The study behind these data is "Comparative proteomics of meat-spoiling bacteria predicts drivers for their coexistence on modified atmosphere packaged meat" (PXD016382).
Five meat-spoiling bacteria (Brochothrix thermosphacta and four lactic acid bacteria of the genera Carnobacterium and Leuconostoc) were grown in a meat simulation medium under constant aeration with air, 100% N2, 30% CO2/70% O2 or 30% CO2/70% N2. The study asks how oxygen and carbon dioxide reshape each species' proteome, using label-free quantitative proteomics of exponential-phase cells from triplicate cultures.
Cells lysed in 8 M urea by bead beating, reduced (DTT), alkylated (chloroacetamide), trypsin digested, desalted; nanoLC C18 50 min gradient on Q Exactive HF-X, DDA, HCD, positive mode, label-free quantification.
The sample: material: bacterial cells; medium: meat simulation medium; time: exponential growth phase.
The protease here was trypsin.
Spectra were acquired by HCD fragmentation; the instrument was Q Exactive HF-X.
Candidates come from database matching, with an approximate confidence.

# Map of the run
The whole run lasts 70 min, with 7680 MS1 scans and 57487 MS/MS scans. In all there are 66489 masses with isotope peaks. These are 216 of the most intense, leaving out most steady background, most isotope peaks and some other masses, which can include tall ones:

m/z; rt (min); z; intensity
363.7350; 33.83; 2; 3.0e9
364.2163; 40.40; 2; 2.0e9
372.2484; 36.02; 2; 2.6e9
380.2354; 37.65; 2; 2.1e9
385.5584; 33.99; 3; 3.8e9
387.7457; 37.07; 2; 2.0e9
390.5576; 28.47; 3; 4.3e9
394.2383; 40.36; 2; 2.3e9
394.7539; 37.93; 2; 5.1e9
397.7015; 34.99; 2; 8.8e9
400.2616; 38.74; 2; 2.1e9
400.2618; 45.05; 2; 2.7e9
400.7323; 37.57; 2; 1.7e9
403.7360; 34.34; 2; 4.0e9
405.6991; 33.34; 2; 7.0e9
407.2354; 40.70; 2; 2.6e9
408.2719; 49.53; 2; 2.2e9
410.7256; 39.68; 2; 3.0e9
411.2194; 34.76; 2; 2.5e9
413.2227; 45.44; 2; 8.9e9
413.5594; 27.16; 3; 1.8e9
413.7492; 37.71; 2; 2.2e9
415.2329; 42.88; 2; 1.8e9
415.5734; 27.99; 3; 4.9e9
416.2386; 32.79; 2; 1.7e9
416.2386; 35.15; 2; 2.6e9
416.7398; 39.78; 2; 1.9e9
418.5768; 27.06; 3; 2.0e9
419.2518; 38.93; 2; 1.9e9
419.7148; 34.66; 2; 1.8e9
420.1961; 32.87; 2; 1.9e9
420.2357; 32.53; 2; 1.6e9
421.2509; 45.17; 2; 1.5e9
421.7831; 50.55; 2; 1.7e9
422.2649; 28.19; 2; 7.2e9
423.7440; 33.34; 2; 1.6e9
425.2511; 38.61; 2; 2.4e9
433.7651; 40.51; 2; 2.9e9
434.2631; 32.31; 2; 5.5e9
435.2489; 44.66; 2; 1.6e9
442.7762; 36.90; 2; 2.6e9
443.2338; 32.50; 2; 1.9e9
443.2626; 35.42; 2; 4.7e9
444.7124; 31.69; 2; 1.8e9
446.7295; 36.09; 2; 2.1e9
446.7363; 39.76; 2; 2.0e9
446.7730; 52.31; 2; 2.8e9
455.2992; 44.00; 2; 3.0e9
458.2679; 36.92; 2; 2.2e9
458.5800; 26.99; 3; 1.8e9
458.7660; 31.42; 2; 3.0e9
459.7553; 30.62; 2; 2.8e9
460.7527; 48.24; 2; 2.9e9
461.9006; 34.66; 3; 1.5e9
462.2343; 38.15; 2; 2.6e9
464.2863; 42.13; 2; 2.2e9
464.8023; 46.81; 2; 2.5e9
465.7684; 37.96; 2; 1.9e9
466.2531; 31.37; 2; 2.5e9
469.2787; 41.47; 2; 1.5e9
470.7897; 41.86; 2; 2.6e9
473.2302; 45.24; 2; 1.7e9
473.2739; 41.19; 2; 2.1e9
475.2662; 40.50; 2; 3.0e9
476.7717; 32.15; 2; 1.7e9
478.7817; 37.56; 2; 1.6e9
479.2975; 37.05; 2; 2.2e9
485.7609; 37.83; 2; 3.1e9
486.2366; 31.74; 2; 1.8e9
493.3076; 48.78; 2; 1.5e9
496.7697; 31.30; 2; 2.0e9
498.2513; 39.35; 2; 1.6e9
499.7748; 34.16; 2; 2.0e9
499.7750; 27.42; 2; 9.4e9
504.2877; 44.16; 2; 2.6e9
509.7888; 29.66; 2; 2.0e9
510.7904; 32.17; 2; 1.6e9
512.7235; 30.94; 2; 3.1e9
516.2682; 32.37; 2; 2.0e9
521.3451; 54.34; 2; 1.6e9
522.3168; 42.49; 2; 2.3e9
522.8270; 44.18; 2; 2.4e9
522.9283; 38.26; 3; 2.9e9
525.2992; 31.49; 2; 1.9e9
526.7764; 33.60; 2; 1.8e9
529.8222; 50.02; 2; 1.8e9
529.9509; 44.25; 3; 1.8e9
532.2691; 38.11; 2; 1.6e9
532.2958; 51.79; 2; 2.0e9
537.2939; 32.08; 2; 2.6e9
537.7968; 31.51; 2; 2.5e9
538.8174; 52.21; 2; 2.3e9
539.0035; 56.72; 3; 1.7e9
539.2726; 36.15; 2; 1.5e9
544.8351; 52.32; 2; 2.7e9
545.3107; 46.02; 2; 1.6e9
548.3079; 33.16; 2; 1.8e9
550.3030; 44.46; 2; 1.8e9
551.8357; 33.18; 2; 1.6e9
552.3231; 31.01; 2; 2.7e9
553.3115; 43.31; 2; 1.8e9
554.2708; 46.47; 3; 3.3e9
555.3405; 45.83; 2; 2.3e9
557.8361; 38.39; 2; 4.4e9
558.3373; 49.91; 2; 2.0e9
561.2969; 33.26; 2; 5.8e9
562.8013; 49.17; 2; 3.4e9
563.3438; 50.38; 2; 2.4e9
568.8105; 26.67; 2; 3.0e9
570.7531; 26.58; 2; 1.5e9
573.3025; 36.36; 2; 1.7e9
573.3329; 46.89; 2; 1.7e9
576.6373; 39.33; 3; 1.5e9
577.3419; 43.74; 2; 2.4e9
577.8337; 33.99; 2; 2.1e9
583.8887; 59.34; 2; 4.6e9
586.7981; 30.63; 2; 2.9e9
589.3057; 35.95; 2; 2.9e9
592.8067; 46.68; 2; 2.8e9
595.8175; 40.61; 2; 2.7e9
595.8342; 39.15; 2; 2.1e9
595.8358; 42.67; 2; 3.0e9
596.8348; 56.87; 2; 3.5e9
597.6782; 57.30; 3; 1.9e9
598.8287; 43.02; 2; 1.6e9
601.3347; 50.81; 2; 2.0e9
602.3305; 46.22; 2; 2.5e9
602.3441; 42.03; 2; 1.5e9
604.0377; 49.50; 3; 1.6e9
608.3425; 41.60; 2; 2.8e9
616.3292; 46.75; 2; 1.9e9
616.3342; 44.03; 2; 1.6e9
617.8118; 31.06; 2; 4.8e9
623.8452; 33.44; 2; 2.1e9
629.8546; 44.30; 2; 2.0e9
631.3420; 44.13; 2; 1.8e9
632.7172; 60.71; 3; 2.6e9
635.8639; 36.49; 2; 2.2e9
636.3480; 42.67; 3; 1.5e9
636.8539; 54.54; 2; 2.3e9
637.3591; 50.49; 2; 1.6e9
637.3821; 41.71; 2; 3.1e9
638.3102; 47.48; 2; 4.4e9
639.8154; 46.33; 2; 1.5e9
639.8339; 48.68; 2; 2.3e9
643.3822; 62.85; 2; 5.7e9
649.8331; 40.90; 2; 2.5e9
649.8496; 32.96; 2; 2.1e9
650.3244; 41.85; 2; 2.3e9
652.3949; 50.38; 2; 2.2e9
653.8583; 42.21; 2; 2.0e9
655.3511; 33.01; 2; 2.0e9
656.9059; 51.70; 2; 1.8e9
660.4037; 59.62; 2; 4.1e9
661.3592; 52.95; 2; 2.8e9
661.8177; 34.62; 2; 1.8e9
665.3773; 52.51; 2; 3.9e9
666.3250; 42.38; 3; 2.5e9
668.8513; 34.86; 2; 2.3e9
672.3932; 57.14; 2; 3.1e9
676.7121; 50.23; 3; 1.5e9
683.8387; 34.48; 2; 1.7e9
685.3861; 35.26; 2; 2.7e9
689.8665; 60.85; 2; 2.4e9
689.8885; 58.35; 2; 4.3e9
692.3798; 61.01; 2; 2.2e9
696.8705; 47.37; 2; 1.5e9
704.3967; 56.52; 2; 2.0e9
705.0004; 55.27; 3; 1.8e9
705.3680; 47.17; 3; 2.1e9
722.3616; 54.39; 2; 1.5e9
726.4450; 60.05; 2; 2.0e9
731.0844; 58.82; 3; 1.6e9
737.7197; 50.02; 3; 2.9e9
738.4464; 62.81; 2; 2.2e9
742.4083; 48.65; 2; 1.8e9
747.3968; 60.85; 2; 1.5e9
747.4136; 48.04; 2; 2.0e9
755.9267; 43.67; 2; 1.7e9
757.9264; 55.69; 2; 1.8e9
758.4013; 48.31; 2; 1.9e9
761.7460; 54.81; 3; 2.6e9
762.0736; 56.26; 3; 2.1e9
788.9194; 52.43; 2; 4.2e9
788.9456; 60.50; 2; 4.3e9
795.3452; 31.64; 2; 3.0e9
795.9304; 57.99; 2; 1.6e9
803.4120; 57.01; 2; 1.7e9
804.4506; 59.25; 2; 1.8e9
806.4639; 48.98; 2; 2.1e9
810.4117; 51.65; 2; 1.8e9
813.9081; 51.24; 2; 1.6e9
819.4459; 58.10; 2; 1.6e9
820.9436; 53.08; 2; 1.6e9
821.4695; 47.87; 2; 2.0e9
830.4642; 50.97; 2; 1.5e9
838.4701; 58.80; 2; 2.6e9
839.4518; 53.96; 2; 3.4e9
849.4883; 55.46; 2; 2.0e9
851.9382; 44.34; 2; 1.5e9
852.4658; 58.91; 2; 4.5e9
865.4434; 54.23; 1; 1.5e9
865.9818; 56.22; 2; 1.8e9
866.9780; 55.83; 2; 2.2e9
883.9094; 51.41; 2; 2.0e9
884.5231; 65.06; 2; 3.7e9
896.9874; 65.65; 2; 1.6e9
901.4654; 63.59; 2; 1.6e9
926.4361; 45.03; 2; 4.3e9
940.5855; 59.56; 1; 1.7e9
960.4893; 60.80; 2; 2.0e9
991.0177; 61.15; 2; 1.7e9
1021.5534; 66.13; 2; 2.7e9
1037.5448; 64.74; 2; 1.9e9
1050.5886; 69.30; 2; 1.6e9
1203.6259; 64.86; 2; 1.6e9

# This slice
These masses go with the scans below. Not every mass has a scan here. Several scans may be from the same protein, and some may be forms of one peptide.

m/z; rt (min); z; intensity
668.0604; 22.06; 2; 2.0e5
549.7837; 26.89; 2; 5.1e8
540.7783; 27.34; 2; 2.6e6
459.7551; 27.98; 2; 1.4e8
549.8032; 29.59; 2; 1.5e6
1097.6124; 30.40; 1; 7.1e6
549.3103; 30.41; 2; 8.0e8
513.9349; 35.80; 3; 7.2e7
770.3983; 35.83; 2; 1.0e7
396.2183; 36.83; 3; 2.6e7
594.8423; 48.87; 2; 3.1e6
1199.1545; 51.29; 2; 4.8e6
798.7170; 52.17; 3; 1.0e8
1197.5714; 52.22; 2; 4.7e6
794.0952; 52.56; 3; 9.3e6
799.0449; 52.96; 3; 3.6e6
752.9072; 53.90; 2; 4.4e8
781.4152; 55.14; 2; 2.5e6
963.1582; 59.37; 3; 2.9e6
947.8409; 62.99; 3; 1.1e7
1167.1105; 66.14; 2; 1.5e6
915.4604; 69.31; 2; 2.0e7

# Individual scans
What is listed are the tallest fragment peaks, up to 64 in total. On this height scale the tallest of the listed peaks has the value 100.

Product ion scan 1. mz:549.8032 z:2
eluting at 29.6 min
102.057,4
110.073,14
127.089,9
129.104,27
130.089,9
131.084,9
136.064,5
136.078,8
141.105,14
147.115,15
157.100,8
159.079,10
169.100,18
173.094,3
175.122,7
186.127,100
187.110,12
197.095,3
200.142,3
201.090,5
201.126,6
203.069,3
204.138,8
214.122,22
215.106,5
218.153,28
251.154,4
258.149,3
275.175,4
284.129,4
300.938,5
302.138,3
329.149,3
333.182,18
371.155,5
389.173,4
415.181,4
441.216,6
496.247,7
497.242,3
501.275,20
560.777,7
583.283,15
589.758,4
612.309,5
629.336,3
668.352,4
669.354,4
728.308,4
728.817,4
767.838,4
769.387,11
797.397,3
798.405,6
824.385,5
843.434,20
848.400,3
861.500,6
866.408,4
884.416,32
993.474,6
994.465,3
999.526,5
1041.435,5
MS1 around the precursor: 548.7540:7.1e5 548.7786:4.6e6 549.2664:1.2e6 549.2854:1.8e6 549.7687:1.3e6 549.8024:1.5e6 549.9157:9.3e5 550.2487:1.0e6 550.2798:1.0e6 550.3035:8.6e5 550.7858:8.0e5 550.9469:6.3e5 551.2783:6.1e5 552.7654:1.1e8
Identified fragments:
y1 +K: 147.115
y2 +Q: 275.175
y4 +PE: 501.275
y5 +Q: 629.336
y7 +N(deam)V: 843.434
y9 +GV: 999.526
b2 +VG: 157.100
y1-NH3: 130.089
y2-NH3: 258.149
y5-NH3: 612.309
a2: 129.104
Imm-E: 102.057
Assignment: VGVN(deam)VQPEQK
Certainty: 98%

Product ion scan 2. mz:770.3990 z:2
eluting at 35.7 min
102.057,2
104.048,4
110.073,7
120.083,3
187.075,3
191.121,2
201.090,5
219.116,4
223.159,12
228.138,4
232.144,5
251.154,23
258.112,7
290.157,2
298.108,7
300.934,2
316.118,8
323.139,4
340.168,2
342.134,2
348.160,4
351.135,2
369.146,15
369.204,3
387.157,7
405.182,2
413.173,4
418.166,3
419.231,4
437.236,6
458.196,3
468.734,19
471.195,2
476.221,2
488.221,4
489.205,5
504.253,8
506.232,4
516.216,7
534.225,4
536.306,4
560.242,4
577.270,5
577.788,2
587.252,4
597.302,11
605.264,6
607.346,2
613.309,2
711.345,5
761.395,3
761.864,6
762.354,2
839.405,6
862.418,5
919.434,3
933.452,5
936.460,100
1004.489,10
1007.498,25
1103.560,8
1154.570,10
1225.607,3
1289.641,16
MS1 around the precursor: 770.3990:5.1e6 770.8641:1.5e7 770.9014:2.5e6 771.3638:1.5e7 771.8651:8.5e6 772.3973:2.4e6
Identified fragments:
y9: 862.418
y10 +A: 933.452
y11 +A: 1004.489
y12 +V: 1103.560
y13 +W: 1289.641
b2 +HL: 251.154
b3 +W: 437.236
b4 +V: 536.306
b5 +A: 607.346
a2: 223.159
prec-H2O++: 761.395
Imm-E: 102.057
Imm-H: 110.073
Assignment: HLWVAAGSENAAGTR
Certainty: 90%
Likely also present: EGEAFAPGANPMHGR [z=2] - b2 187.075, y2 232.144, b3 316.118, y3 369.204, b4 387.157, b5 534.225, y5 597.302, b6 605.264, y6 711.345, y8 839.405, y9 936.460, y10 1007.498, y11 1154.570, y12 1225.607

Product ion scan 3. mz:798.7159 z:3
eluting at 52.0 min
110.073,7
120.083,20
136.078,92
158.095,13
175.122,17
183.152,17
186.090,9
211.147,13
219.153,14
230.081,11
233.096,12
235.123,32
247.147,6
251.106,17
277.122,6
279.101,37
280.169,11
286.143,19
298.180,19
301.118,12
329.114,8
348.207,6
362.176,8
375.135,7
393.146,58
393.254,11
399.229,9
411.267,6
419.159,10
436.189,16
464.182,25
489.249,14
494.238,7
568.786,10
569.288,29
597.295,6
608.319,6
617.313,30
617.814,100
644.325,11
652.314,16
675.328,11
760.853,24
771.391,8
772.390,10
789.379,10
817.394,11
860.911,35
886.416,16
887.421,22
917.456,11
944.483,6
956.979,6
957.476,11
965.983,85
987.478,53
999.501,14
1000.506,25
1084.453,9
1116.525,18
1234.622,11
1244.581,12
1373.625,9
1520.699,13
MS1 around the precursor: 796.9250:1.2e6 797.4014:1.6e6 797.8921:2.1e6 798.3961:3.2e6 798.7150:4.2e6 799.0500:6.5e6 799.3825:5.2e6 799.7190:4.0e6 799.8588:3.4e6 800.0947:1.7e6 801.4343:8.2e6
Identified fragments:
y1 +R: 175.122
y4 +ANE: 489.249
y5 +Y: 652.314
y6 +H: 789.379
y8 +PT: 987.478
y8++: 494.238
y9 +E: 1116.525
y10 +Q: 1244.581
y11 +E: 1373.625
y12 +F: 1520.699
y12++: 760.853
y13++ +I: 817.394
y14++ +S: 860.911
y15++ +L: 917.456
y16++ +P: 965.983
b2 +YD: 279.101
b3 +N: 393.146
b4 +A: 464.182
y1-NH3: 158.095
y16-H2O++: 956.979
y16-NH3++: 957.476
b3-H2O: 375.135
a2: 251.106
a4: 436.189
int. PL-CO: 183.152
int. NA: 186.090
int. PL: 211.147
int. DN: 230.081
int. FE: 277.122
int. PLS-H2O: 280.169
int. PLS: 298.180
int. DNA: 301.118
int. PLSI: 411.267
Imm-H: 110.073
Imm-F: 120.083
Imm-Y: 136.078
Assignment: YDNAPLSIFEQEPTHYANER
Certainty: 99%

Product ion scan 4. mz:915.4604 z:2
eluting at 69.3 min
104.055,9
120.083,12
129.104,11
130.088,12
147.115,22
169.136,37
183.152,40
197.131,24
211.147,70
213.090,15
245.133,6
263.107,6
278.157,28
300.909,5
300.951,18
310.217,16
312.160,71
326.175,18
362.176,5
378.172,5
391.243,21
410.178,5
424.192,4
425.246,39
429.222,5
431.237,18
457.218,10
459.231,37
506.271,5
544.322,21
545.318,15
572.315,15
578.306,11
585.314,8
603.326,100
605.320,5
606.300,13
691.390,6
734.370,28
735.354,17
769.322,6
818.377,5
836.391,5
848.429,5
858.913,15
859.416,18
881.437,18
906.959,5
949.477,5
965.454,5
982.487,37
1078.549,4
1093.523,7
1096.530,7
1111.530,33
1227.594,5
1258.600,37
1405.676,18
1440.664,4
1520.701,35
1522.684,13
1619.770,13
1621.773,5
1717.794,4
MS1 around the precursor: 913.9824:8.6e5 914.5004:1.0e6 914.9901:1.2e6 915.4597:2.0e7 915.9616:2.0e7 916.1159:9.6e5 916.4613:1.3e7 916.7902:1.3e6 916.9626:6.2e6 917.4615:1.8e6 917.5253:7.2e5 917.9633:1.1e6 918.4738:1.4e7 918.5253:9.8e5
Identified fragments:
y1 +K: 147.115
y2 +M: 278.157
y3 +L: 391.243
y4 +D: 506.271
y5 +P: 603.326
y6 +M: 734.370
y7 +F: 881.437
y8 +T: 982.487
y9 +E: 1111.530
y10 +F: 1258.600
y11 +F: 1405.676
y12 +D: 1520.701
y13 +V: 1619.770
y14++ +P: 858.913
b2 +LP: 211.147
b3 +V: 310.217
b4 +D: 425.246
b5 +F: 572.315
b7 +FE: 848.429
b8 +T: 949.477
b10 +FM: 1227.594
y1-H2O: 129.104
y1-NH3: 130.088
y5-H2O: 585.314
y8-NH3: 965.454
y9-H2O: 1093.523
a2: 183.152
a5: 544.322
int. PV-CO: 169.136
int. PV: 197.131
int. PD: 213.090
int. LM: 245.133
int. DF: 263.107
int. PVD: 312.160
int. PDL: 326.175
int. VDF: 362.176
int. FET: 378.172
int. DFF: 410.178
int. FFE: 424.192
int. MPDL: 457.218
int. PVDF: 459.231
int. PVDFF: 606.300
Imm-M: 104.055
Imm-F: 120.083
y14++ M+1: 859.416
Assignment: LPVDFFETFMPDLMK
Certainty: 99%

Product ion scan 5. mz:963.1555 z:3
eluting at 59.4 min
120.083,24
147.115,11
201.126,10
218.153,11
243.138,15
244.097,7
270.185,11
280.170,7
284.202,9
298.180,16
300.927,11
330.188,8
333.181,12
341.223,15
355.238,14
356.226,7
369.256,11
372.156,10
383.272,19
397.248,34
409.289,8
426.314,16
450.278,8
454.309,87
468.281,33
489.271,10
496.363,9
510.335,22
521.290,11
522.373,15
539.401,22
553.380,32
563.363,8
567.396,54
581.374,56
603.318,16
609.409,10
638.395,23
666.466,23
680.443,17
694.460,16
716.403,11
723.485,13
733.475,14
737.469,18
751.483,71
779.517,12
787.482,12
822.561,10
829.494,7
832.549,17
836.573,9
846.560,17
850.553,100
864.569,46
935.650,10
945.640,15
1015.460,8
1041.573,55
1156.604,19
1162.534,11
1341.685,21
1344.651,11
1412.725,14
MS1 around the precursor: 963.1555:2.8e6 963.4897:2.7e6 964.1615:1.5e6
Identified fragments:
y1 +K: 147.115
y2 +A: 218.153
y3 +D: 333.181
y5 +GV: 489.271
y6 +N: 603.318
y7 +L: 716.403
y8 +L: 829.494
y10 +PD: 1041.573
y10++: 521.290
y11 +D: 1156.604
y13 +GQ: 1341.685
y14 +A: 1412.725
b2 +IE: 243.138
b3 +L: 356.226
b9: 1015.460
b10 +F: 1162.534
y2-NH3: 201.126
b12-H2O: 1344.651
int. LLN: 341.223
int. AGQD: 372.156
Imm-F: 120.083
Assignment: IELANENAC(cam)FISIAGQDPDLLNGVDAK
Certainty: 99%

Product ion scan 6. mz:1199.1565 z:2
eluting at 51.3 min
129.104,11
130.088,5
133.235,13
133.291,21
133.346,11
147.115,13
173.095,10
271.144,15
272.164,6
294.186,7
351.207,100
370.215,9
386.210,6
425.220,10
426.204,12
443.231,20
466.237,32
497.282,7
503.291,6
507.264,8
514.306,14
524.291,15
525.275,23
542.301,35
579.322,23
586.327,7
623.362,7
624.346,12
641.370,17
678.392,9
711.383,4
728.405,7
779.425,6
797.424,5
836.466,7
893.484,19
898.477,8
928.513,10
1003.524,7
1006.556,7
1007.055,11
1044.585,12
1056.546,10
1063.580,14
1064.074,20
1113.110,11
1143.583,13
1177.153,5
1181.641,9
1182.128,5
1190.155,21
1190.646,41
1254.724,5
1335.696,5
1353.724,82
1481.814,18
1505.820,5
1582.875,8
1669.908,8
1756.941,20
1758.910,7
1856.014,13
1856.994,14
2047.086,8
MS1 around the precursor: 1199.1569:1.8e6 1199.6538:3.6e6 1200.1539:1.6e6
Identified fragments:
y1 +K: 147.115
y2 +F: 294.186
y3 +G: 351.207
y4 +D: 466.237
y5 +I: 579.322
y6 +V: 678.392
y8 +GT: 836.466
y9 +G: 893.484
y10 +Y: 1056.546
y11 +S: 1143.583
y13 +PL: 1353.724
y14 +K: 1481.814
y15 +T: 1582.875
y16 +S: 1669.908
y17 +S: 1756.941
y18 +V: 1856.014
y18++: 928.513
y20++ +GV: 1006.556
y21++ +N: 1063.580
y22++ +V: 1113.110
b2 +TA: 173.095
b3 +V: 272.164
b4 +N: 386.210
b5 +G: 443.231
b6 +V: 542.301
b7 +V: 641.370
b8 +S: 728.405
b11 +STK: 1044.585
b13 +PL: 1254.724
b21: 2047.086
y1-H2O: 129.104
y1-NH3: 130.088
b5-H2O: 425.220
b5-NH3: 426.204
b6-H2O: 524.291
b6-NH3: 525.275
b7-H2O: 623.362
b7-NH3: 624.346
b8-NH3: 711.383
b9-H2O: 797.424
b10-H2O: 898.477
a6: 514.306
prec-H2O++: 1190.155
prec-NH3++: 1190.646
int. VNG: 271.144
int. VNGV: 370.215
y20++ M+1: 1007.055
y21++ M+1: 1064.074
Assignment: TAVNGVVSSTKPLSYGGTVIDGFK
Certainty: 99%

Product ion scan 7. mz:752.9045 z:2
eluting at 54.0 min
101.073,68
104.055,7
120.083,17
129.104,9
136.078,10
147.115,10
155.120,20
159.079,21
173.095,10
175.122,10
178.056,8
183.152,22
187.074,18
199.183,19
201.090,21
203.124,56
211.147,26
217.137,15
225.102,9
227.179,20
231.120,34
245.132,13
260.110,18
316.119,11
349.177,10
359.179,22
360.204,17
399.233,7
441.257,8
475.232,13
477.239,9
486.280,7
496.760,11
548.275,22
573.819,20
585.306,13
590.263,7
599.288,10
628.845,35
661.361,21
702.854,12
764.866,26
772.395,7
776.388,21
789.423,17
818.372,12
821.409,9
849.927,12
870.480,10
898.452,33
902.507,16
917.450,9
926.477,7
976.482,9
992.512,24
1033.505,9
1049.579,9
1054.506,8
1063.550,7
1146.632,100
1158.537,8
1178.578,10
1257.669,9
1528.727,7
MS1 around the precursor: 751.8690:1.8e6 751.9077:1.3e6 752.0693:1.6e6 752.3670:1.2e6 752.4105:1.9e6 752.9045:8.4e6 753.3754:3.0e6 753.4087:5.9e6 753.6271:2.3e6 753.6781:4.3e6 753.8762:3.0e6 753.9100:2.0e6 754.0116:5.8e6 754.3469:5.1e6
Identified fragments:
y1 +K: 147.115
y3 +SD: 349.177
y4 +Q: 477.239
y5 +A: 548.275
y6 +L: 661.361
y7 +Q: 789.423
y8 +L: 902.507
y9 +F: 1049.579
y10 +P: 1146.632
y10++: 573.819
b2 +VM: 231.120
b3 +Q: 359.179
y1-H2O: 129.104
y7-NH3: 772.395
y11-NH3: 1257.669
y11-H2O++: 628.845
a2: 203.124
int. QPFL: 486.280
Imm-Q: 101.073
Imm-M: 104.055
Imm-F: 120.083
Assignment: VMQPFLQLAQSDK
Certainty: 99%
Likely also present: DAEIRPGSM(ox)GQPLLPEFTHVIDDNGQR [z=4] - y1 175.122, b2 187.074, b3 316.119, y3 360.204, b5 585.306, b11 1158.537

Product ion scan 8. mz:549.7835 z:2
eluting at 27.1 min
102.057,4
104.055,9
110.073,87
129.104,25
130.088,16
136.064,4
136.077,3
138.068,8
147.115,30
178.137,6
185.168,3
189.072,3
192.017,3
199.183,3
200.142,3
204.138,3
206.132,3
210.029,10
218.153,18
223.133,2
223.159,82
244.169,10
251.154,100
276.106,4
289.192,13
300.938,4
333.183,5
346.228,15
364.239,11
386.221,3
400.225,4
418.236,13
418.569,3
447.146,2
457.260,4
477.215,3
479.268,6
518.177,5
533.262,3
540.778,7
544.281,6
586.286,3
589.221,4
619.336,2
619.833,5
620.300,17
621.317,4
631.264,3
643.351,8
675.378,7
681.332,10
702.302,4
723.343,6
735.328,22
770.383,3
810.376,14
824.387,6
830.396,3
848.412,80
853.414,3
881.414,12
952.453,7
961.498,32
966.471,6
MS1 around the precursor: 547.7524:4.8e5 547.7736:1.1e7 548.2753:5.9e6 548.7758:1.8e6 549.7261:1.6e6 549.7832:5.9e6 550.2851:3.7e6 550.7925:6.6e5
Identified fragments:
y1 +K: 147.115
y2 +A: 218.153
y3 +A: 289.192
y4 +E: 418.236
y5 +D: 533.262
y6 +S: 620.300
y7 +D: 735.328
y8 +I: 848.412
y9 +L: 961.498
b2 +HL: 251.154
b3 +I: 364.239
b4 +D: 479.268
b6 +SD: 681.332
b7 +E: 810.376
b8 +A: 881.414
b9 +A: 952.453
y1-H2O: 129.104
y1-NH3: 130.088
y2-H2O: 200.142
y4-H2O: 400.225
y8-H2O: 830.396
b3-H2O: 346.228
a2: 223.159
a8: 853.414
prec-H2O++: 540.778
int. DSDE: 447.146
Imm-E: 102.057
Imm-H: 110.073
Assignment: HLIDSDEAAK
Certainty: 99%
Likely also present: MGSM(ox)GSVVGEK [z=2] - b2 189.072, b3 276.106, y3 333.183, y7 675.378, y10 966.471

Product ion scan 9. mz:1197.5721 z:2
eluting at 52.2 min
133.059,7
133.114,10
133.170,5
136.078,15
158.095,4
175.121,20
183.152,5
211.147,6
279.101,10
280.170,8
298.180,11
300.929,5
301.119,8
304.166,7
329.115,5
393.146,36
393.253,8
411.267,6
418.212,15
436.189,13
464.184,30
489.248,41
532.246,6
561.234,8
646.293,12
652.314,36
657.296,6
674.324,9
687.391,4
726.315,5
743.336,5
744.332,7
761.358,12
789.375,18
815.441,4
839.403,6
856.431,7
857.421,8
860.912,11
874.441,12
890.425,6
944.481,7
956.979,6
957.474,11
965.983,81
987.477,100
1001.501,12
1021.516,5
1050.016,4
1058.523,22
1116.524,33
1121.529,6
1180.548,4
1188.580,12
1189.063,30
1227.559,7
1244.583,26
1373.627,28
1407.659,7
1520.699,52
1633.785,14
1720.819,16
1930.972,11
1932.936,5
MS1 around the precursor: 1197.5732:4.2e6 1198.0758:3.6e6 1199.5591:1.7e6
The same neutral mass as scan 3, at another charge and at about the same time. Recurring here: scan 3's y6, y8, y9, y10, y11, y12, y14++ and y16++.
Identified fragments:
y1 +R: 175.121
y2 +E: 304.166
y3 +N: 418.212
y4 +A: 489.248
y5 +Y: 652.314
y6 +H: 789.375
y7 +T: 890.425
y8 +P: 987.477
y9 +E: 1116.524
y10 +Q: 1244.583
y11 +E: 1373.627
y12 +F: 1520.699
y13 +I: 1633.785
y14 +S: 1720.819
y14++: 860.912
y16 +PL: 1930.972
y16++: 965.983
y17++ +A: 1001.501
y18++ +N: 1058.523
b2 +YD: 279.101
b3 +N: 393.146
b4 +A: 464.184
b5 +P: 561.234
b6 +L: 674.324
b7 +S: 761.358
b8 +I: 874.441
b9 +F: 1021.516
b12 +EQE: 1407.659
y1-NH3: 158.095
y10-NH3: 1227.559
y16-H2O++: 956.979
y16-NH3++: 957.474
y18-NH3++: 1050.016
b6-NH3: 657.296
b7-NH3: 744.332
b8-H2O: 856.431
b8-NH3: 857.421
a4: 436.189
prec-NH3++: 1189.063
int. PL-CO: 183.152
int. PL: 211.147
int. PLS-H2O: 280.170
int. PLS: 298.180
int. DNA: 301.119
int. PLSI: 411.267
Imm-Y: 136.078
Assignment: YDNAPLSIFEQEPTHYANER
Certainty: 99%

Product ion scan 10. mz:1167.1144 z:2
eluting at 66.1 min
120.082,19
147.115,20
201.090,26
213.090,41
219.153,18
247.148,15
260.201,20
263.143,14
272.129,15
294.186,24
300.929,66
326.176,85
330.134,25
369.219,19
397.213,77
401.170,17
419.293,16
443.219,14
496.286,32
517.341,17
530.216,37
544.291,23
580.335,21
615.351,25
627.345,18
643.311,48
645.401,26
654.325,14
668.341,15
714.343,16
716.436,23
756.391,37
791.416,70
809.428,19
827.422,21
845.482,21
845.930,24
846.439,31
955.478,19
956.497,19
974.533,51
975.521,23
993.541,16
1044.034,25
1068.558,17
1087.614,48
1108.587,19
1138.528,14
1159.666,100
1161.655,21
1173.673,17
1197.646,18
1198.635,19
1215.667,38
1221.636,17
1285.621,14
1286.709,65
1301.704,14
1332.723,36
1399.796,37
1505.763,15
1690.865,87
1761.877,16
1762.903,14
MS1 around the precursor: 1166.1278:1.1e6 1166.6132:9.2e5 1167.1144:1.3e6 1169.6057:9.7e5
Identified fragments:
y1 +K: 147.115
y2 +F: 294.186
y6: 809.428
y9 +DAL: 1108.587
y14: 1690.865
y14++: 845.930
y15 +A: 1761.877
y18++ +PDL: 1044.034
b2 +VF: 247.148
y6-H2O: 791.416
a2: 219.153
int. PDL: 326.176
int. PDLA: 397.213
Imm-F: 120.082
y14++ M+1: 846.439
Assignment: VFPDLAPEDQIDALW(ox)EAIFK
Certainty: 35%

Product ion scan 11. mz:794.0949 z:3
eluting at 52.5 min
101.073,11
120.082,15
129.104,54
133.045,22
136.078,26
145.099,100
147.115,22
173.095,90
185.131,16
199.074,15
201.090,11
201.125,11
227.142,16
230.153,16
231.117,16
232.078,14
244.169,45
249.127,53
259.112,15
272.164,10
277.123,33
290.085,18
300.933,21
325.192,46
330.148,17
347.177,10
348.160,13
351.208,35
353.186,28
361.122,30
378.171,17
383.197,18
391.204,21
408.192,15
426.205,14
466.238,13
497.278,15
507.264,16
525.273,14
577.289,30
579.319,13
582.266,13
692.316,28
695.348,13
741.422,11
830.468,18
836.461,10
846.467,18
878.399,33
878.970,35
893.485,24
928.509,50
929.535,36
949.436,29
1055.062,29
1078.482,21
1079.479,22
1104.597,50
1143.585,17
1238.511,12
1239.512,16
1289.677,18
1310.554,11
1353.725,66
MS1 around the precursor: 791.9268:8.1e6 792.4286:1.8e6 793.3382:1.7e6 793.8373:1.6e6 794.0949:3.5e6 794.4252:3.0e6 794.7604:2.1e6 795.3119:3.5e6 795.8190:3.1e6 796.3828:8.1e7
Compared with scan 6, the neutral mass is about 17.04 Da lighter. Shared peaks include scan 6's y3, y4, y5, y8, y9, y11, y13 and y18++. Moved by the same mass, divided by the ion's charge: scan 6's b5 to 426.205, b6 to 525.273, y21++ to 1055.062, y22++ to 1104.597.
Identified fragments:
y1 +K: 147.115
y3 +GF: 351.208
y4 +D: 466.238
y5 +I: 579.319
y8 +GTV: 836.461
y9 +G: 893.485
y11 +SY: 1143.585
y13 +PL: 1353.725
y14++ +K: 741.422
y17++ +SST: 878.970
y18++ +V: 928.509
y21++ +N(-nh3)GV: 1055.062
y22++ +V: 1104.597
b2 +TA: 173.095
b3 +V: 272.164
b5 +N(-nh3)G: 426.205
b6 +V: 525.273
y1-H2O: 129.104
b5-H2O: 408.192
b6-H2O: 507.264
a2: 145.099
a3: 244.169
a6: 497.278
int. LS: 201.125
int. TK: 230.153
int. VN(-nh3)GV: 353.186
Imm-F: 120.082
Imm-Y: 136.078
Assignment: TAVN(-nh3)GVVSSTKPLSYGGTVIDGFK
Certainty: 75%

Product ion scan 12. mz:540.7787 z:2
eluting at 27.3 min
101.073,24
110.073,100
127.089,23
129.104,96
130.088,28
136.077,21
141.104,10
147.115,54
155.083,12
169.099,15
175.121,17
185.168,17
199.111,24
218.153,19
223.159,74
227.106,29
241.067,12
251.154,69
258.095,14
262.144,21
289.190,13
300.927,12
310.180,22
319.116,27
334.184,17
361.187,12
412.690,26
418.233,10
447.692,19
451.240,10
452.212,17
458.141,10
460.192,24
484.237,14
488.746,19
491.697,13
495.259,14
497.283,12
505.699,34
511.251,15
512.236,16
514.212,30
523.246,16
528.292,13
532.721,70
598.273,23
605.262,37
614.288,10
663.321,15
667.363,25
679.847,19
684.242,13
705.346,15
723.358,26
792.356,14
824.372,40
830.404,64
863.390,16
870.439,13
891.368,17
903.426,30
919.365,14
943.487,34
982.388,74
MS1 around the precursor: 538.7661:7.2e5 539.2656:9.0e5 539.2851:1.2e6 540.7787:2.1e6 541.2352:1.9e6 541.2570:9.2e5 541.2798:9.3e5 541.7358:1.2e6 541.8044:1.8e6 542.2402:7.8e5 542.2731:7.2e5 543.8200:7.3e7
Identified fragments:
y1 +K: 147.115
y2 +A: 218.153
y3 +A: 289.190
y4 +E: 418.233
y8: 830.404
y9 +L: 943.487
b2 +HL: 251.154
b6: 663.321
b7 +E: 792.356
b8 +A: 863.390
y1-H2O: 129.104
y1-NH3: 130.088
a2: 223.159
Imm-H: 110.073
Assignment: HLIDSD(-h2o)EAAK
Certainty: 35%
Alternative assignments: HLID(-h2o)SDEAAK (prob. 35%); HLIDS(-h2o)DEAAK (prob. 20%)
The doubt is over which residue is modified.

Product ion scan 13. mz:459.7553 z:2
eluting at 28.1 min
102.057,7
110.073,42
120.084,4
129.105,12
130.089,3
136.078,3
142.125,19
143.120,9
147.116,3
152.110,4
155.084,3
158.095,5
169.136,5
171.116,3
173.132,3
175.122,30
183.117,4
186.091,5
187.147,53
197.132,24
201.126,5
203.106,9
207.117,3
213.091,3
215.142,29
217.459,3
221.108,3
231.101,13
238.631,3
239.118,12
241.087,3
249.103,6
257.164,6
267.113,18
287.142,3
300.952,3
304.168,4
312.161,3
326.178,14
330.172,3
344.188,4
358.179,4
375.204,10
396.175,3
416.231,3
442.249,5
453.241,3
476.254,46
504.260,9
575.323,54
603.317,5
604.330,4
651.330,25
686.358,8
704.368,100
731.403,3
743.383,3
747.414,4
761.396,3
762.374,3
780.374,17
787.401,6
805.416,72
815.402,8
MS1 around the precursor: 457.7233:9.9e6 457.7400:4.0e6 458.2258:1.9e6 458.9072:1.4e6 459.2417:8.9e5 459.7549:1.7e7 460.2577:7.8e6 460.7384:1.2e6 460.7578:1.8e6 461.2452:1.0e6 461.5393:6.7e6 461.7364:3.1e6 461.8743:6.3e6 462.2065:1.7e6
Identified fragments:
y1 +R: 175.122
y2 +E: 304.168
y3 +A: 375.204
y4 +T: 476.254
y4++: 238.631
y5 +V: 575.323
y6 +E: 704.368
y7 +T: 805.416
b2 +IT: 215.142
b3 +E: 344.188
y1-NH3: 158.095
y2-NH3: 287.142
y3-NH3: 358.179
y6-H2O: 686.358
y7-H2O: 787.401
b2-H2O: 197.132
b3-H2O: 326.178
a2: 187.147
int. VT-CO: 173.132
int. VT-H2O: 183.117
int. VT: 201.126
int. TE-CO: 203.106
int. TE-H2O: 213.091
int. TE: 231.101
int. TEV-H2O: 312.161
int. TEV: 330.172
Imm-E: 102.057
Assignment: ITEVTAER
Certainty: 98%

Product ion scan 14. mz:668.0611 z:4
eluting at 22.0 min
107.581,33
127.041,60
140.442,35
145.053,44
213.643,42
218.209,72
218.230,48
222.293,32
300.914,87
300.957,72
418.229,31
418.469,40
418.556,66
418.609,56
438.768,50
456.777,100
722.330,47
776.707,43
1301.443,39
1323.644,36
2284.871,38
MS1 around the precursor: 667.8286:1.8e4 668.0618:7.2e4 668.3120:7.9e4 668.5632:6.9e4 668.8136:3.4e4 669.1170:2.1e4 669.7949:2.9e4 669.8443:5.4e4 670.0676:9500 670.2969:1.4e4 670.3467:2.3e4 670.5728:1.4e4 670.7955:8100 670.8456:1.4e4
Identified fragments: no assignments
Assignment: unknown

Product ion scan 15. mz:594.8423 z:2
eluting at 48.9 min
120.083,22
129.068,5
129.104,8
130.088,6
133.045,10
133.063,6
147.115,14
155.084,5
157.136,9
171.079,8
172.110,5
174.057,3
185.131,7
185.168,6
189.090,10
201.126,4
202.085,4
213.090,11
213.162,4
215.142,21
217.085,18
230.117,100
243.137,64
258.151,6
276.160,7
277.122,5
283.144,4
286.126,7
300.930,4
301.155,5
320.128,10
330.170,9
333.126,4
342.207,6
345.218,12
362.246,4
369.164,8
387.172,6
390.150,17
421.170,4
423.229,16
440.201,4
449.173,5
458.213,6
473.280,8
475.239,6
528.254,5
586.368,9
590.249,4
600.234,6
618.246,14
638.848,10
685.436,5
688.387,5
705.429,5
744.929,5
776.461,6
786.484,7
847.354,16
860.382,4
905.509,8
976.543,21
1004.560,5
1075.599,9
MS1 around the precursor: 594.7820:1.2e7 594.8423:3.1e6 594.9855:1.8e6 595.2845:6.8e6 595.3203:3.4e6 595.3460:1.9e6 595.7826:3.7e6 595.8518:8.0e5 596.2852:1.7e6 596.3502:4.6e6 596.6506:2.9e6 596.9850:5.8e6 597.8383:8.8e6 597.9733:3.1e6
Identified fragments:
y1 +K: 147.115
y3 +PT: 345.218
y5 +GA: 473.280
y6 +L: 586.368
y7 +V: 685.436
y8 +T: 786.484
y9 +W(diox): 1004.560
y10 +A: 1075.599
b2 +IA: 185.131
y1-H2O: 129.104
y1-NH3: 130.088
a2: 157.136
Assignment: IAW(diox)TVLGAPTK
Certainty: 40%

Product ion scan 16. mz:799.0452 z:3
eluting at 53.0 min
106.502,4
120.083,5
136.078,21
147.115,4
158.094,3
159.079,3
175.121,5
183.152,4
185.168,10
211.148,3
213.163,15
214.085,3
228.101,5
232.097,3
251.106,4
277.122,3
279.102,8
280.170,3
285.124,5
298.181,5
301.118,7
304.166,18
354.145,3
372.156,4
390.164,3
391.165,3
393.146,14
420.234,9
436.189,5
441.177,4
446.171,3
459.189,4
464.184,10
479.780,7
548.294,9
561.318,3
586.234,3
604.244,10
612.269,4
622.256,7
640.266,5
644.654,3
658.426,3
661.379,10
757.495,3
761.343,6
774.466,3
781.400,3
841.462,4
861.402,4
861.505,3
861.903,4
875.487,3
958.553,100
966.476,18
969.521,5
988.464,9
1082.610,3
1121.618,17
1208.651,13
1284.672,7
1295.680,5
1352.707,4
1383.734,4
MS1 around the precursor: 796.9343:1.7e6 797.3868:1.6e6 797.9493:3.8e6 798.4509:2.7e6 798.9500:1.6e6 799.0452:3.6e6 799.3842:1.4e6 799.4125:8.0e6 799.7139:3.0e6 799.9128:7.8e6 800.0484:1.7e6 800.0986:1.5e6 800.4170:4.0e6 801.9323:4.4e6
Relative to scan 9, this peptide measures about 0.98 Da heavier. Shared peaks include scan 9's b2, b3, b4, y1 and y2. Shifted by that mass, divided by the ion's charge: scan 9's y8 to 988.464, y14++ to 861.402, y16++ to 966.476.
Identified fragments:
y1 +R: 175.121
y2 +E: 304.166
y8: 988.464
y14++: 861.402
y16++ +PL: 966.476
b2 +YD: 279.102
b3 +N: 393.146
b4 +A: 464.184
y1-NH3: 158.094
b4-H2O: 446.171
a2: 251.106
a4: 436.189
int. PLS-H2O: 280.170
int. PLS: 298.181
int. DNA: 301.118
Imm-F: 120.083
Imm-Y: 136.078
y14++ M+1: 861.903
Assignment: YDNAPLSIFEQEPTHYAN(deam)ER
Certainty: 90%

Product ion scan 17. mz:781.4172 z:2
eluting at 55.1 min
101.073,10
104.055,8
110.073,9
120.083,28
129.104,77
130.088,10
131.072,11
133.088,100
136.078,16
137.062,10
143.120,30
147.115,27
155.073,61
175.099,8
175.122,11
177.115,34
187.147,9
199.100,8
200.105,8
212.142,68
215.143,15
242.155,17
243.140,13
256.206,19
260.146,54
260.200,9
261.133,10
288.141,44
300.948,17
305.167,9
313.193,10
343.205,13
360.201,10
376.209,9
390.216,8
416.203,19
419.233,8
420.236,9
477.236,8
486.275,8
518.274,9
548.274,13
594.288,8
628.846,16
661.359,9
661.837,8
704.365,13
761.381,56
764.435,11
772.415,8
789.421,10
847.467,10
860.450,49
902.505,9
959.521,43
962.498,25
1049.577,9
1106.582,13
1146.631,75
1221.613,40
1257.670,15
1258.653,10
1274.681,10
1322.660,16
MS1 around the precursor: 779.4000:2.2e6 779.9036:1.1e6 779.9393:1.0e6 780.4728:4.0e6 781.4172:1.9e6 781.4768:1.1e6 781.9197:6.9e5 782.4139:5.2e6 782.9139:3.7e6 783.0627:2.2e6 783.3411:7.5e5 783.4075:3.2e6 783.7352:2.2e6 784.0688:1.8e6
Relative to scan 7, the neutral mass is about 57.03 Da heavier. The peaks in common include scan 7's y1, y4, y5, y6, y7, y8, y9 and y10. Shifted by that mass: that scan's b2 to 288.141, b3 to 416.203.
Identified fragments:
y1 +K: 147.115
y4 +QSD: 477.236
y5 +A: 548.274
y6 +L: 661.359
y7 +Q: 789.421
y8 +L: 902.505
y9 +F: 1049.577
y10 +P: 1146.631
y11 +Q: 1274.681
b2 +(cam)-VM: 288.141
b3 +Q: 416.203
y1-NH3: 130.088
y11-NH3: 1257.670
y11-H2O++: 628.846
a1: 129.104
a2: 260.146
prec-H2O++: 772.415
int. QLA: 313.193
int. QPFL: 486.275
Imm-Q: 101.073
Imm-M: 104.055
Imm-F: 120.083
Assignment: (cam)-VMQPFLQLAQSDK
Certainty: 70%

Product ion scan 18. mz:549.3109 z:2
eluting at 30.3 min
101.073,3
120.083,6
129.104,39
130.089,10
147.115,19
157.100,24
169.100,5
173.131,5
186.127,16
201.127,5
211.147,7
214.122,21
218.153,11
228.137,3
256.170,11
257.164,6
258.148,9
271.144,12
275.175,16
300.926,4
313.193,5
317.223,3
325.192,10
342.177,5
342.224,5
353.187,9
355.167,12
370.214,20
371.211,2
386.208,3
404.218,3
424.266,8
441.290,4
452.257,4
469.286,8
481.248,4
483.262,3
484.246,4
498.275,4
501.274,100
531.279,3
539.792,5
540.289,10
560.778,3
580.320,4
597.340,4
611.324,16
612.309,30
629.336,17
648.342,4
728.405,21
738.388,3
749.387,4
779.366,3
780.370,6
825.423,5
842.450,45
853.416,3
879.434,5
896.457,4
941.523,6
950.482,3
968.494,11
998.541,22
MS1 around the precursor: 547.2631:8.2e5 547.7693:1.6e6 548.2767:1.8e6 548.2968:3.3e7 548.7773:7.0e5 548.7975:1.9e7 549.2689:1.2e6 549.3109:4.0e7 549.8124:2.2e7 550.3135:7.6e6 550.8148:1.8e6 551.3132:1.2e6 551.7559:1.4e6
Compared with scan 1, the neutral mass is about 0.98 Da lighter. Recurring here: scan 1's b2, y1, y2, y4 and y5. Moved by the same mass: scan 1's y7 to 842.450, y9 to 998.541.
Identified fragments:
y1 +K: 147.115
y2 +Q: 275.175
y3 +E: 404.218
y4 +P: 501.274
y5 +Q: 629.336
y6 +V: 728.405
y7 +N: 842.450
y8 +V: 941.523
y9 +G: 998.541
b2 +VG: 157.100
b3 +V: 256.170
b4 +N: 370.214
b5 +V: 469.286
b6 +Q: 597.340
y1-NH3: 130.089
y2-H2O: 257.164
y2-NH3: 258.148
y3-H2O: 386.208
y4-H2O: 483.262
y4-NH3: 484.246
y5-H2O: 611.324
y5-NH3: 612.309
y7-NH3: 825.423
b4-NH3: 353.187
b5-NH3: 452.257
b6-NH3: 580.320
a2: 129.104
a5: 441.290
int. VN-CO: 186.127
int. VN: 214.122
int. VQ: 228.137
int. GVN: 271.144
int. VNV: 313.193
int. VQP: 325.192
int. QPE: 355.167
Imm-Q: 101.073
Assignment: VGVNVQPEQK
Certainty: 99%

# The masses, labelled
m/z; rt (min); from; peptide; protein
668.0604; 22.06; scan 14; unassigned; -
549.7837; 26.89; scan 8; HLIDSDEAAK; Aminopeptidase (A0A1D2LEI0)
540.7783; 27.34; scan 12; HLIDSD(-h2o)EAAK (site uncertain); Aminopeptidase (A0A1D2LEI0)
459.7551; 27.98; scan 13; ITEVTAER; Aminopeptidase (A0A1D2LEI0)
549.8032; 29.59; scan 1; VGVN(deam)VQPEQK; Aminopeptidase (A0A1D2LEI0)
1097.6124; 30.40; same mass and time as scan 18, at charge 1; VGVNVQPEQK; Aminopeptidase (A0A1D2LEI0)
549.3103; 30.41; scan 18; VGVNVQPEQK; Aminopeptidase (A0A1D2LEI0)
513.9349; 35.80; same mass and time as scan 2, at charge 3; HLWVAAGSENAAGTR; Aminopeptidase (A0A1D2LEI0)
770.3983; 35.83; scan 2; HLWVAAGSENAAGTR; Aminopeptidase (A0A1D2LEI0)
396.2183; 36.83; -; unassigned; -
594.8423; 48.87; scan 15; IAW(diox)TVLGAPTK (only a guess); Aminopeptidase (A0A1D2LEI0), if the peptide is right
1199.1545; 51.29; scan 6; TAVNGVVSSTKPLSYGGTVIDGFK; Aminopeptidase (A0A1D2LEI0)
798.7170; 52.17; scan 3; YDNAPLSIFEQEPTHYANER; Aminopeptidase (A0A1D2LEI0)
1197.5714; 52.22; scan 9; YDNAPLSIFEQEPTHYANER; Aminopeptidase (A0A1D2LEI0)
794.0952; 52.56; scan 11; TAVN(-nh3)GVVSSTKPLSYGGTVIDGFK (uncertain); Aminopeptidase (A0A1D2LEI0), if the peptide is right
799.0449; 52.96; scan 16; YDNAPLSIFEQEPTHYAN(deam)ER; Aminopeptidase (A0A1D2LEI0)
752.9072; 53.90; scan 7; VMQPFLQLAQSDK; Aminopeptidase (A0A1D2LEI0)
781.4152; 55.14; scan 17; (cam)-VMQPFLQLAQSDK (uncertain); Aminopeptidase (A0A1D2LEI0), if the peptide is right
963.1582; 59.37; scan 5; IELANENAC(cam)FISIAGQDPDLLNGVDAK; Aminopeptidase (A0A1D2LEI0)
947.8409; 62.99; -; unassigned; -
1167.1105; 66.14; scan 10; VFPDLAPEDQIDALW(ox)EAIFK (only a guess); Aminopeptidase (A0A1D2LEI0), if the peptide is right
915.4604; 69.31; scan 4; LPVDFFETFMPDLMK; Isoprenyl transferase (A0A1D2LV28)

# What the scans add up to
- Scans 1, 2, 3, 5, 6, 7, 8, 9, 12, 13, 16 and 18: 8 peptides of Aminopeptidase (CNY62_08700, A0A1D2LEI0). These scans cover residues 18-27, 69-115, 127-139, 227-241, 258-281, 289-296 and 303-312 of its 410 residues. Scans 10, 11, 15 and 17 may belong here too.